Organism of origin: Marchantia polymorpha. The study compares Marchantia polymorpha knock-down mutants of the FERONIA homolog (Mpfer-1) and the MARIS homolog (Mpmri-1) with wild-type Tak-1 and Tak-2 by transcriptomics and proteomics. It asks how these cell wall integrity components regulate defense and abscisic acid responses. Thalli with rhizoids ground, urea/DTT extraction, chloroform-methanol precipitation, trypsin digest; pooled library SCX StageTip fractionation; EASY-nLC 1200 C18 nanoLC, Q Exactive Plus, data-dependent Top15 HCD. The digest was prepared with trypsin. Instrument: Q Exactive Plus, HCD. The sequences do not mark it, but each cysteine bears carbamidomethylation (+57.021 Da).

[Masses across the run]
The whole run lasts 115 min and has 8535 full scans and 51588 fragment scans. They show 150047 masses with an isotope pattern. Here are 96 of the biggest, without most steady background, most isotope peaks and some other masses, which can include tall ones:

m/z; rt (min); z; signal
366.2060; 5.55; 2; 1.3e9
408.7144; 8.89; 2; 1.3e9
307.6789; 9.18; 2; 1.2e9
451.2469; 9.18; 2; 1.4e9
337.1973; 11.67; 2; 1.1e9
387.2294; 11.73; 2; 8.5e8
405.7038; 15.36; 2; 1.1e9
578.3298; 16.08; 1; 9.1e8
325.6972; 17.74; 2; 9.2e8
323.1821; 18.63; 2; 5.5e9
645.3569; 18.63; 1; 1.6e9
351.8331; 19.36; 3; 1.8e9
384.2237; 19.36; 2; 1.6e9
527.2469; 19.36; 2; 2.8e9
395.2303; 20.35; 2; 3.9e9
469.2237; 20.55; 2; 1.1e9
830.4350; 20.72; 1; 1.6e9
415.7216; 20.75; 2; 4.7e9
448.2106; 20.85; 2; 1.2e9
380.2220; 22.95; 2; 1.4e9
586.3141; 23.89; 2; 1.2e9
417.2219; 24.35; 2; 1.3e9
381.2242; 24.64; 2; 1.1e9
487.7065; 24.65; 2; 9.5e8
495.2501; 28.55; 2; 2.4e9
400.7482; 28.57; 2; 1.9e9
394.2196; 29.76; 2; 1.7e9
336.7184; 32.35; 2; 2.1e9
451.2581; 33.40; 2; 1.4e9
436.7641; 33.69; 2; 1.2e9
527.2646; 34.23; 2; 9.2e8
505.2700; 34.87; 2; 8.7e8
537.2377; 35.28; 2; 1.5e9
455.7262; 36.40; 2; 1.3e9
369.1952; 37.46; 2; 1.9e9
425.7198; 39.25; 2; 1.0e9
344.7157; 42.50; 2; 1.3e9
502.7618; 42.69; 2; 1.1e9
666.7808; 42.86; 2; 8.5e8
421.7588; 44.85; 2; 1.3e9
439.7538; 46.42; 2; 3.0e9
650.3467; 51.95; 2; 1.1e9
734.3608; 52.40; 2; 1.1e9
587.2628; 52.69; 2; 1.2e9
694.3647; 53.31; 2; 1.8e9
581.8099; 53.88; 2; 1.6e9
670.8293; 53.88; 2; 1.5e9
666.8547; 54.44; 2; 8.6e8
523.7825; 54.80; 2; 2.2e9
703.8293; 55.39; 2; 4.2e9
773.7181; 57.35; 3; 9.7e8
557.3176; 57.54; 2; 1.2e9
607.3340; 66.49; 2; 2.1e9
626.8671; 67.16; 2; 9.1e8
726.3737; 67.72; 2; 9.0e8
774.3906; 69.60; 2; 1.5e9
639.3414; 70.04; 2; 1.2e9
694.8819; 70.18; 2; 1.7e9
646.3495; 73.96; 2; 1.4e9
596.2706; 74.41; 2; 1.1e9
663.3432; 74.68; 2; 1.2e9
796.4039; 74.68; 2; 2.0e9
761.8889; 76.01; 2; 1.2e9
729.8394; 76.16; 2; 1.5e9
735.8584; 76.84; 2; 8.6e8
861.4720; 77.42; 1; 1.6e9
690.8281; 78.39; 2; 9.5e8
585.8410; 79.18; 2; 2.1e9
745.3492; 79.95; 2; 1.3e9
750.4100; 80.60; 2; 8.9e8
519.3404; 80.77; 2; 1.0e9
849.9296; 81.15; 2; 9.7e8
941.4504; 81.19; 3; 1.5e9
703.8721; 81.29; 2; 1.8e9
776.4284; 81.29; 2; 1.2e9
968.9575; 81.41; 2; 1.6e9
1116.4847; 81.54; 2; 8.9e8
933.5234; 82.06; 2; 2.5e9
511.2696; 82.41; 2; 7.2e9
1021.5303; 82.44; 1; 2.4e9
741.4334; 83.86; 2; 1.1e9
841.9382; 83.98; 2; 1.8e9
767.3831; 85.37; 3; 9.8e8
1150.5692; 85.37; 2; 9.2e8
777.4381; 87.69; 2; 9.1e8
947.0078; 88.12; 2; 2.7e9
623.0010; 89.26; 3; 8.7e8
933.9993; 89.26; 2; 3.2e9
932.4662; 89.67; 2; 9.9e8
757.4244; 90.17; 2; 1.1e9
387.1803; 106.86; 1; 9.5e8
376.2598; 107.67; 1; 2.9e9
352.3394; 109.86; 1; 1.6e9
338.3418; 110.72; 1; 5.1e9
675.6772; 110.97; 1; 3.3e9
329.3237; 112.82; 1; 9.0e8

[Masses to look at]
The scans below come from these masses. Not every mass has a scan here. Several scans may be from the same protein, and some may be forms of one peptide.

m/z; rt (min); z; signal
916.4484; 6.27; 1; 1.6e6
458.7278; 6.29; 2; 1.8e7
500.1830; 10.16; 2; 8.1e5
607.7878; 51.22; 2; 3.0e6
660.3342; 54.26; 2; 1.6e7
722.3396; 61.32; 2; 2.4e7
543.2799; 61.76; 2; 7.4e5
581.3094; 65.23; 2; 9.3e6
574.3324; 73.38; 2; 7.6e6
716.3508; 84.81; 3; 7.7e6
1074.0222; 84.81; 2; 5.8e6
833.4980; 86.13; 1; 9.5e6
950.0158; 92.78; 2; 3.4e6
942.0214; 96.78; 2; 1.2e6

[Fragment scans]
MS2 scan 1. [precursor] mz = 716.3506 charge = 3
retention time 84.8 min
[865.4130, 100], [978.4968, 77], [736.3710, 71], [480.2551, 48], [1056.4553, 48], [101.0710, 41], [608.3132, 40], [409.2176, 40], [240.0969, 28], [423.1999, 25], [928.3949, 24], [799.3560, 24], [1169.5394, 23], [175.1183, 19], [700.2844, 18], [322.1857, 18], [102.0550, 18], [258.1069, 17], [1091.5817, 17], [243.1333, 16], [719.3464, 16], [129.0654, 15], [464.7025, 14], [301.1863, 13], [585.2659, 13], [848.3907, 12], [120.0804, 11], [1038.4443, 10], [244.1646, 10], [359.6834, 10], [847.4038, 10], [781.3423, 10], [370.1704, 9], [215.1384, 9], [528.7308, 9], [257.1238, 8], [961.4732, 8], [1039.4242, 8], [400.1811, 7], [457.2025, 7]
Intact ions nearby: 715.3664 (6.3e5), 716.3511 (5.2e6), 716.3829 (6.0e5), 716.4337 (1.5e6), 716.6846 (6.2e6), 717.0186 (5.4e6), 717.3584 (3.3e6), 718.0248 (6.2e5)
Candidates, best first:
1. AGGPSSQDVEQILEQQASFR | confident
Fragment ions:
| m/z | ion |
|---|---|
| 101.07 | a2 |
| 102.06 | E immonium |
| 120.08 | F immonium |
| 129.07 | b2 |
| 175.12 | y1 |
| 215.14 | internal-LE-CO |
| 240.10 | internal-EQ-H2O |
| 243.13 | internal-LE |
| 257.12 | internal-QQ |
| 258.11 | internal-EQ |
| 322.19 | y2 |
| 359.68 | y6-H2O++ |
| 370.17 | b5 |
| 400.18 | internal-PSSQ |
| 409.22 | y3 |
| 457.20 | b6 |
| 480.26 | y4 |
| 585.27 | b7 |
| 608.31 | y5 |
| 700.28 | b8 |
| 719.35 | y6-NH3 |
| 736.37 | y6 |
| 781.34 | b9-H2O |
| 799.36 | b9 |
| 847.40 | y7-H2O |
| 848.39 | y7-NH3 |
| 865.41 | y7 |
| 928.39 | b10 |
| 961.47 | y8-NH3 |
| 978.50 | y8 |
| 1038.44 | b11-H2O |
| 1039.42 | b11-NH3 |
| 1056.46 | b11 |
| 1091.58 | y9 |
| 1169.54 | b12 |

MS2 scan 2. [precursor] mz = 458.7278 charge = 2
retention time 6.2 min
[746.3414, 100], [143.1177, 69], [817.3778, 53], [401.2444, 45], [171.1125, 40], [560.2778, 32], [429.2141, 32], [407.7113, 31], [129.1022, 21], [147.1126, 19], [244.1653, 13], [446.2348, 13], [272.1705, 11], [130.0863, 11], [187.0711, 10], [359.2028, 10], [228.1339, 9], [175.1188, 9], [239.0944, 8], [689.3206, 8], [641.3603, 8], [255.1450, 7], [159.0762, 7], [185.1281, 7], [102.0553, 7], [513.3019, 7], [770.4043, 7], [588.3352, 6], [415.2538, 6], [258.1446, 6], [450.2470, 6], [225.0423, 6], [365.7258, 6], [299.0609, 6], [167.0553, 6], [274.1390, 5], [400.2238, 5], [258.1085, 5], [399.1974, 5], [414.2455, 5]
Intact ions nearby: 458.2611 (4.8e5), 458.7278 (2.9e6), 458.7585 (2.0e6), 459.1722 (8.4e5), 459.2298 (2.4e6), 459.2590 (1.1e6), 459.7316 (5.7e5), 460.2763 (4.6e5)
Candidates, best first:
1. VAGENSSPR | confident
Fragment ions:
| m/z | ion |
|---|---|
| 102.06 | E immonium |
| 143.12 | a2 |
| 159.08 | internal-GE-CO |
| 171.11 | b2 |
| 175.12 | y1 |
| 187.07 | internal-GE |
| 228.13 | b3 |
| 255.15 | y2-NH3 |
| 258.11 | internal-AGE |
| 272.17 | y2 |
| 359.20 | y3 |
| 446.23 | y4 |
| 560.28 | y5 |
| 689.32 | y6 |
| 746.34 | y7 |
| 817.38 | y8 |

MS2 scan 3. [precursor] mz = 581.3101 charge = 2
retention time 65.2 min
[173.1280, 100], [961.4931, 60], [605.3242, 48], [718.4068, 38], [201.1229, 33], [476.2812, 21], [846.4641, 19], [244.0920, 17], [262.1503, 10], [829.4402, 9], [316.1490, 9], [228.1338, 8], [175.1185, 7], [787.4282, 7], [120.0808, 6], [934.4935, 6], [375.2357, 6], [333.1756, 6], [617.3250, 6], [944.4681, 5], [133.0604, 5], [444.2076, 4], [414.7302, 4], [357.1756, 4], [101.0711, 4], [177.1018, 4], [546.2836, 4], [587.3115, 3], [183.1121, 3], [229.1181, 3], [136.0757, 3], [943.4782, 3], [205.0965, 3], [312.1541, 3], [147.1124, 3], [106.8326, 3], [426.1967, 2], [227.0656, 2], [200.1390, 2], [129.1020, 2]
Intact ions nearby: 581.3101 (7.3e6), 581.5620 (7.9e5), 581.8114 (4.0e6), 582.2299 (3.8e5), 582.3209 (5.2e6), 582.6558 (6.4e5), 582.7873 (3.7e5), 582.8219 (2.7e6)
Candidates, best first:
1. SLDQLETLSR | confident
Fragment ions:
| m/z | ion |
|---|---|
| 101.07 | Q immonium |
| 173.13 | a2 |
| 175.12 | y1 |
| 183.11 | b2-H2O |
| 201.12 | b2 |
| 229.12 | internal-LD |
| 244.09 | internal-DQ |
| 262.15 | y2 |
| 316.15 | b3 |
| 357.18 | internal-LDQ |
| 375.24 | y3 |
| 414.73 | y7-H2O++ |
| 426.20 | b4-H2O |
| 444.21 | b4 |
| 476.28 | y4 |
| 587.31 | y5-H2O |
| 605.32 | y5 |
| 718.41 | y6 |
| 829.44 | y7-NH3 |
| 846.46 | y7 |
| 943.48 | y8-H2O |
| 944.47 | y8-NH3 |
| 961.49 | y8 |

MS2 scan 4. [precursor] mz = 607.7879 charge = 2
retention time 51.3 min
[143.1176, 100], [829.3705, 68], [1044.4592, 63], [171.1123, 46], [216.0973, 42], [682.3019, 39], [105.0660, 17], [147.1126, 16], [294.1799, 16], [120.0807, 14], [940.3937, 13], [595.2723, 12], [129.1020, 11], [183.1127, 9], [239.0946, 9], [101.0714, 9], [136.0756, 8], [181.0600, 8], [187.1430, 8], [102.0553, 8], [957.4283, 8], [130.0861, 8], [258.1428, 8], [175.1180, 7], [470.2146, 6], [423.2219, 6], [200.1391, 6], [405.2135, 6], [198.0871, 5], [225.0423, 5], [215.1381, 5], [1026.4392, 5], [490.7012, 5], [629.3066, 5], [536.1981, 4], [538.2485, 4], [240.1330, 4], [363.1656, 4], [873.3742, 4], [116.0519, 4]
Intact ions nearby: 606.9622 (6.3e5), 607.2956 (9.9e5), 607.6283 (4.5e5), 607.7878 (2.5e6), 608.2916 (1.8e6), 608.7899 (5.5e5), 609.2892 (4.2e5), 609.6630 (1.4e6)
Candidates, best first:
1. AVSQFSGDEFK | confident
Fragment ions:
| m/z | ion |
|---|---|
| 101.07 | Q immonium |
| 102.06 | E immonium |
| 120.08 | F immonium |
| 129.10 | y1-H2O |
| 130.09 | y1-NH3 |
| 143.12 | a2 |
| 147.11 | y1 |
| 171.11 | b2 |
| 198.09 | internal-SQ-H2O |
| 216.10 | internal-SQ |
| 240.13 | b3-H2O |
| 258.14 | b3 |
| 294.18 | y2 |
| 363.17 | internal-SQF |
| 405.21 | y3-H2O |
| 423.22 | y3 |
| 470.21 | y8-H2O++ |
| 538.25 | y4 |
| 595.27 | y5 |
| 682.30 | y6 |
| 829.37 | y7 |
| 940.39 | y8-NH3 |
| 957.43 | y8 |
| 1044.46 | y9 |

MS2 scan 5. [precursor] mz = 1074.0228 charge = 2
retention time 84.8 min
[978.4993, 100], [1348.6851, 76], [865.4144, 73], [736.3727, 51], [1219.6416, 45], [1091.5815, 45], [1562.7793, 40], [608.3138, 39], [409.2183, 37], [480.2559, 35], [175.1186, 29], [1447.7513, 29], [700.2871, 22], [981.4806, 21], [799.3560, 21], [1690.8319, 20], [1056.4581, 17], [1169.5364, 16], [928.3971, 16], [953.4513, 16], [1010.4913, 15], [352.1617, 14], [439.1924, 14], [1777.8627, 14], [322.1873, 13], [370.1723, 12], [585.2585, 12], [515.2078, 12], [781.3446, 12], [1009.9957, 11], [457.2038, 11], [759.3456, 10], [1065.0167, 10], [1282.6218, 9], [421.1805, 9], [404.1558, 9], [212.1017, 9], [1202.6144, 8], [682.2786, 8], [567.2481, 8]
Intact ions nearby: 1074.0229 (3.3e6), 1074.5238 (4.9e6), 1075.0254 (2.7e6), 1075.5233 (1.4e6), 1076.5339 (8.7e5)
The same neutral mass as scan 1, in a different charge state and at about the same time. Shared peaks include that scan's y2, y3, y4, y5, y6, y7, y8 and y9.
Candidates, best first:
1. AGGPSSQDVEQILEQQASFR | confident
Fragment ions:
| m/z | ion |
|---|---|
| 175.12 | y1 |
| 212.10 | internal-GGP |
| 322.19 | y2 |
| 352.16 | b5-H2O |
| 370.17 | b5 |
| 409.22 | y3 |
| 439.19 | b6-H2O |
| 457.20 | b6 |
| 480.26 | y4 |
| 515.21 | internal-PSSQD |
| 567.25 | b7-H2O |
| 585.26 | b7 |
| 608.31 | y5 |
| 682.28 | b8-H2O |
| 700.29 | b8 |
| 736.37 | y6 |
| 781.34 | b9-H2O |
| 799.36 | b9 |
| 865.41 | y7 |
| 928.40 | b10 |
| 978.50 | y8 |
| 981.48 | y17++ |
| 1010.00 | y18++ |
| 1010.49 | y18++ M+1 |
| 1056.46 | b11 |
| 1065.02 | p-H2O++ |
| 1091.58 | y9 |
| 1169.54 | b12 |
| 1202.61 | y10-NH3 |
| 1219.64 | y10 |
| 1282.62 | b13 |
| 1348.69 | y11 |
| 1447.75 | y12 |
| 1562.78 | y13 |
| 1690.83 | y14 |
| 1777.86 | y15 |

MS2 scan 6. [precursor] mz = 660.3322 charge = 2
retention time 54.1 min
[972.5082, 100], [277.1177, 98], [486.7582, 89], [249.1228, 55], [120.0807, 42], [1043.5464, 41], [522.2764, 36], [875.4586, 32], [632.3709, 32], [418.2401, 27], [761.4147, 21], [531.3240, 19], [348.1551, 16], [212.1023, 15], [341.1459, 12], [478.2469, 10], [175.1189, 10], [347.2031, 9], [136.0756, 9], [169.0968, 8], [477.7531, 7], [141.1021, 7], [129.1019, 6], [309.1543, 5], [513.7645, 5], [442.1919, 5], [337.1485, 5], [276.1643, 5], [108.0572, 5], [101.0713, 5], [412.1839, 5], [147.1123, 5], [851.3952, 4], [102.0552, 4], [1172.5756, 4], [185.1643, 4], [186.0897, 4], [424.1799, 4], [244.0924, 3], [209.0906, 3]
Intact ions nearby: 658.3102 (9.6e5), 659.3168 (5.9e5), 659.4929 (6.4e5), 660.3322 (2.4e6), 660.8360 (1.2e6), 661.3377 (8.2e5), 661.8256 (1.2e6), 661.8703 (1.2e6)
Candidates, best first:
1. FEAPNETIAATR | confident
Fragment ions:
| m/z | ion |
|---|---|
| 102.06 | E immonium |
| 120.08 | F immonium |
| 141.10 | internal-AP-CO |
| 169.10 | internal-AP |
| 175.12 | y1 |
| 212.10 | internal-PN |
| 244.09 | internal-NE |
| 249.12 | a2 |
| 276.16 | y2 |
| 277.12 | b2 |
| 341.15 | internal-PNE |
| 347.20 | y3 |
| 348.16 | b3 |
| 412.18 | internal-EAPN |
| 418.24 | y4 |
| 442.19 | internal-PNET |
| 477.75 | y9-H2O++ |
| 478.25 | y9-NH3++ |
| 486.76 | y9++ |
| 513.76 | y10-NH3++ |
| 522.28 | y10++ |
| 531.32 | y5 |
| 632.37 | y6 |
| 761.41 | y7 |
| 875.46 | y8 |
| 972.51 | y9 |
| 1043.55 | y10 |

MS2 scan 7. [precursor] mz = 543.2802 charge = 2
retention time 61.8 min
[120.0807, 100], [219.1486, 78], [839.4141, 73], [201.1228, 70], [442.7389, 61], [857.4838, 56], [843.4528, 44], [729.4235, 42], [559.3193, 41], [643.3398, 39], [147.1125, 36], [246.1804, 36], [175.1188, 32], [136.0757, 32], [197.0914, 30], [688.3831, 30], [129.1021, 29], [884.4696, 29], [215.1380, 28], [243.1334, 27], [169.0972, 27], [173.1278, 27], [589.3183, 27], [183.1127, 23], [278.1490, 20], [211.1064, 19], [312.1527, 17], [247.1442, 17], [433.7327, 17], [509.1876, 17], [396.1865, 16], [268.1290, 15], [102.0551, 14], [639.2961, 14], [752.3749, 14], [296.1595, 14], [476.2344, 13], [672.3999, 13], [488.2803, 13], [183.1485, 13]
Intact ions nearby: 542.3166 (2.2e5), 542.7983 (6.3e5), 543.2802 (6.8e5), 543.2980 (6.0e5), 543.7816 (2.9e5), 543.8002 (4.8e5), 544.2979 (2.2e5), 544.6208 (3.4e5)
Candidates, best first:
1. VFSYEEIAK | confident
Fragment ions:
| m/z | ion |
|---|---|
| 102.06 | E immonium |
| 120.08 | F immonium |
| 129.10 | y1-H2O |
| 136.08 | Y immonium |
| 147.11 | y1 |
| 201.12 | y2-NH3 |
| 219.15 | a2 |
| 247.14 | b2 |
| 509.19 | internal-SYEE |
| 589.32 | y5 |
| 752.37 | y6 |
| 839.41 | y7 |
Likely also present: EVGAGLAEAIR [z=2] - y1 175.12, y4 488.28, y5 559.32, y6 672.40, y7 729.42, y9 857.48

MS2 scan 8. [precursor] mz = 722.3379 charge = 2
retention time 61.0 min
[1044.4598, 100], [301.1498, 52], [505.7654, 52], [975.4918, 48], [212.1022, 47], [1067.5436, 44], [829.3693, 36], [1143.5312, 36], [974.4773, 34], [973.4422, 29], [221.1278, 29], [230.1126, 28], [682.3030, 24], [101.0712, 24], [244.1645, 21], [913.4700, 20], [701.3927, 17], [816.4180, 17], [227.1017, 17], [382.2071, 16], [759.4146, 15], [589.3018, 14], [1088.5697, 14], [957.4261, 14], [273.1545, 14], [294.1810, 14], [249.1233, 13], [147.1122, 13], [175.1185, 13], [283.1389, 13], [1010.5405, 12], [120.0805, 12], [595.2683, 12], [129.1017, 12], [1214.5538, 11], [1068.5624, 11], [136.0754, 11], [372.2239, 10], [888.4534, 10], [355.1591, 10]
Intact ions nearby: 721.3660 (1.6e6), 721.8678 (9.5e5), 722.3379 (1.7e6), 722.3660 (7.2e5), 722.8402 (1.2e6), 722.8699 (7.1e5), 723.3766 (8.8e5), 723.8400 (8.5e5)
Compared with scan 4, the neutral mass is about 229.10 Da heavier. Recurring here: scan 4's y1, y2, y5, y6, y7, y8 and y9.
Candidates, best first:
1. GTAAVSQFSGDEFK | confident
Fragment ions:
| m/z | ion |
|---|---|
| 101.07 | Q immonium |
| 120.08 | F immonium |
| 129.10 | y1-H2O |
| 147.11 | y1 |
| 212.10 | b3-H2O |
| 230.11 | b3 |
| 273.15 | a4 |
| 283.14 | b4-H2O |
| 294.18 | y2 |
| 301.15 | b4 |
| 382.21 | b5-H2O |
| 595.27 | y5 |
| 682.30 | y6 |
| 829.37 | y7 |
| 957.43 | y8 |
| 1044.46 | y9 |
| 1143.53 | y10 |
| 1214.55 | y11 |

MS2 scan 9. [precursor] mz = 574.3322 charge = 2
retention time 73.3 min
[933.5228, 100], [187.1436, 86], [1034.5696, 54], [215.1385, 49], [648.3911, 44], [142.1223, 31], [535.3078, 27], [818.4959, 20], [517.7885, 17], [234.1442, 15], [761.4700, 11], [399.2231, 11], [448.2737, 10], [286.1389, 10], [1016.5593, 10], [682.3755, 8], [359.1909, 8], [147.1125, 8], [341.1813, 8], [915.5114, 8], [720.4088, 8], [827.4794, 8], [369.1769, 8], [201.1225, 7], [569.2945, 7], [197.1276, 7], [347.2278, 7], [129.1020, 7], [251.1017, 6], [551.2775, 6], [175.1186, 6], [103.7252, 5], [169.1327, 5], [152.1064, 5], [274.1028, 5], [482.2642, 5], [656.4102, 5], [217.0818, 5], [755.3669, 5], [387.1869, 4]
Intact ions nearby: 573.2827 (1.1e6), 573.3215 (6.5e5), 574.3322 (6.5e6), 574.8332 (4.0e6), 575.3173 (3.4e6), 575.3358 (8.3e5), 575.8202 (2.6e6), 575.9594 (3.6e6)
Candidates, best first:
1. ITN(+0.98)GILSTISK | confident
Fragment ions:
| m/z | ion |
|---|---|
| 129.10 | y1-H2O |
| 147.11 | y1 |
| 187.14 | a2 |
| 197.13 | b2-H2O |
| 201.12 | internal-LS |
| 215.14 | b2 |
| 217.08 | internal-TN(+0.98) |
| 234.14 | y2 |
| 274.10 | internal-TN(+0.98)G |
| 286.14 | internal-N(+0.98)GI |
| 347.23 | y3 |
| 359.19 | a4 |
| 369.18 | b4-H2O |
| 387.19 | b4 |
| 399.22 | internal-N(+0.98)GIL |
| 448.27 | y4 |
| 482.26 | b5-H2O |
| 517.79 | y10++ |
| 535.31 | y5 |
| 648.39 | y6 |
| 682.38 | b7-H2O |
| 761.47 | y7 |
| 818.50 | y8 |
| 915.51 | y9-H2O |
| 933.52 | y9 |
| 1016.56 | y10-H2O |
| 1034.57 | y10 |

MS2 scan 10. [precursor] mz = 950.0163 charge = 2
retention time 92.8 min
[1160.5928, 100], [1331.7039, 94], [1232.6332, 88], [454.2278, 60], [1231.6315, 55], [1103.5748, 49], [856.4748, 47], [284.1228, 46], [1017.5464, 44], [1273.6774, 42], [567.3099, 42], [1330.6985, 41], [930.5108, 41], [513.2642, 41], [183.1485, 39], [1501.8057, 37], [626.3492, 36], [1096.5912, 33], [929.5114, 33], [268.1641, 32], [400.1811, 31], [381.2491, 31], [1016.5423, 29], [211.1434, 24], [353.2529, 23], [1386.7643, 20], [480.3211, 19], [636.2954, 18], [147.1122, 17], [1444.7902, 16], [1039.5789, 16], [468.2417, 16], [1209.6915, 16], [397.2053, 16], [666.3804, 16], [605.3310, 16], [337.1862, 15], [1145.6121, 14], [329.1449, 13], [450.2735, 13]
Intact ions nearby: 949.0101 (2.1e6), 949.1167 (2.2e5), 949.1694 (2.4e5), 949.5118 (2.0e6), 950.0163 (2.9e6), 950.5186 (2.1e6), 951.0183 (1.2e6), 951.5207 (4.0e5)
Candidates, best first:
1. DGGVALLLGPTGVIGDGM(+15.99)LK | fairly confident
Fragment ions:
| m/z | ion |
|---|---|
| 147.11 | y1 |
| 268.16 | internal-LGP |
| 329.14 | b4 |
| 381.25 | internal-LLGP |
| 400.18 | b5 |
| 513.26 | b6 |
| 626.35 | b7 |
| 636.30 | y6 |
| 1039.58 | y11-CH4SO |
| 1096.59 | y12-CH4SO |
| 1103.57 | y11 |
| 1160.59 | y12 |
| 1273.68 | y13 |
| 1386.76 | y14 |

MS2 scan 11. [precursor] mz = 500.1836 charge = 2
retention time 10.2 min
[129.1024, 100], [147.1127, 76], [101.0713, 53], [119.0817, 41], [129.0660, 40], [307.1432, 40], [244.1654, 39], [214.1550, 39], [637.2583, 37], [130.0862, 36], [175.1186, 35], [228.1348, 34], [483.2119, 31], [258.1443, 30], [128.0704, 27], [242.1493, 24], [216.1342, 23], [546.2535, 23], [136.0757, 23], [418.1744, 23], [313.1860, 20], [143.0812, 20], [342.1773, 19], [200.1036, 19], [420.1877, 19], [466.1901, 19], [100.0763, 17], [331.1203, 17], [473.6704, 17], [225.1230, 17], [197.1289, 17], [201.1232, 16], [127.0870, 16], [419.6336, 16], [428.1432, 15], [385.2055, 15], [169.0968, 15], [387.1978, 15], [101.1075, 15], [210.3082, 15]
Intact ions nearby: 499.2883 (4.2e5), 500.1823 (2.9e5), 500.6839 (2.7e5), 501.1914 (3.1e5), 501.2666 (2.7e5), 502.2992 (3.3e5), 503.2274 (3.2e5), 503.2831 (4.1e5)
Candidates, best first: not identified

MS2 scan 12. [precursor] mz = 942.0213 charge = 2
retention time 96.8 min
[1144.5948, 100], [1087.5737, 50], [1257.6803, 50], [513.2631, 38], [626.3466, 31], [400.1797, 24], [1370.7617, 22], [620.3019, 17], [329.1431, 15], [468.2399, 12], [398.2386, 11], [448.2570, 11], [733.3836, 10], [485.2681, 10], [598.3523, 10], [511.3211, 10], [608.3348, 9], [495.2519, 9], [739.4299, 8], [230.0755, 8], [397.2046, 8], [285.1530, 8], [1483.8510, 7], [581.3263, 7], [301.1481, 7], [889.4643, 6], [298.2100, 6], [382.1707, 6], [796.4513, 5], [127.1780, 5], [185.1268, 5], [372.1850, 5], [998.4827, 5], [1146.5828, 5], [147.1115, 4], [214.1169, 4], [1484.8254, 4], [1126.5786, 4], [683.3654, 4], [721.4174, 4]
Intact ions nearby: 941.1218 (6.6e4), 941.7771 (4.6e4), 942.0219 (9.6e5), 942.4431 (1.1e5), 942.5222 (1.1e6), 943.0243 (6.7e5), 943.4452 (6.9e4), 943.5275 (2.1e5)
Against scan 10, the neutral mass is about 15.99 Da lighter. Shared peaks include that scan's b4, b5, b6, b7 and y1. Moved by the same mass: that scan's y6 to 620.30, y11 to 1087.57, y12 to 1144.59, y13 to 1257.68, y14 to 1370.76.
Candidates, best first:
1. DGGVALLLGPTGVIGDGMLK | confident
Fragment ions:
| m/z | ion |
|---|---|
| 147.11 | y1 |
| 185.13 | internal-AL |
| 214.12 | internal-GGV |
| 230.08 | b3 |
| 285.15 | internal-GGVA |
| 298.21 | internal-ALL |
| 301.15 | a4 |
| 329.14 | b4 |
| 372.19 | a5 |
| 382.17 | b5-H2O |
| 400.18 | b5 |
| 448.26 | y4 |
| 485.27 | a6 |
| 495.25 | b6-H2O |
| 513.26 | b6 |
| 598.35 | a7 |
| 608.33 | b7-H2O |
| 620.30 | y6 |
| 626.35 | b7 |
| 721.42 | b8-H2O |
| 733.38 | y7 |
| 739.43 | b8 |
| 796.45 | b9 |
| 1087.57 | y11 |
| 1126.58 | y12-H2O |
| 1144.59 | y12 |
| 1257.68 | y13 |
| 1370.76 | y14 |
| 1483.85 | y15 |

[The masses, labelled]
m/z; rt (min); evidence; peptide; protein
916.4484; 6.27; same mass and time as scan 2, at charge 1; VAGENSSPR; Nuclear pore protein (A0A176W2U5)
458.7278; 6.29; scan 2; VAGENSSPR; Nuclear pore protein (A0A176W2U5)
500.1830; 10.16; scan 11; unknown; -
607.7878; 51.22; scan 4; AVSQFSGDEFK; DUF2470 domain-containing protein (A0AAF6BB14)
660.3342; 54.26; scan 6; FEAPNETIAATR; Nuclear pore protein (A0A176W2U5)
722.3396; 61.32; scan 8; GTAAVSQFSGDEFK; DUF2470 domain-containing protein (A0AAF6BB14)
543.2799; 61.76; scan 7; VFSYEEIAK; Fatty acid 2-hydroxylase (A0AAF6BGB1)
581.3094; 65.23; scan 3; SLDQLETLSR; Nuclear pore protein (A0A176W2U5)
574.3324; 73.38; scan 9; ITN(+0.98)GILSTISK; DUF2470 domain-containing protein (A0AAF6BB14)
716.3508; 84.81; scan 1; AGGPSSQDVEQILEQQASFR; Nuclear pore protein (A0A176W2U5)
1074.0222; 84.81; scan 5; AGGPSSQDVEQILEQQASFR; Nuclear pore protein (A0A176W2U5)
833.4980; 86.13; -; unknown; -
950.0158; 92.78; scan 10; DGGVALLLGPTGVIGDGM(+15.99)LK; Nuclear pore protein (A0A176W2U5)
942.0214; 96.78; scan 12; DGGVALLLGPTGVIGDGMLK; Nuclear pore protein (A0A176W2U5)

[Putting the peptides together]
- Scans 1, 2, 3, 5, 6, 10 and 12: 5 peptides of Nuclear pore protein (AXG93_4360s1360, A0A176W2U5). These scans cover residues 36-45, 54-65, 237-245, 632-651 and 735-754 of its 897 residues.
- Scans 4, 8 and 9: 3 peptides of DUF2470 domain-containing protein (Mp_4g17980, A0AAF6BB14). These scans cover residues 151-161 and 273-286 of its 378 residues.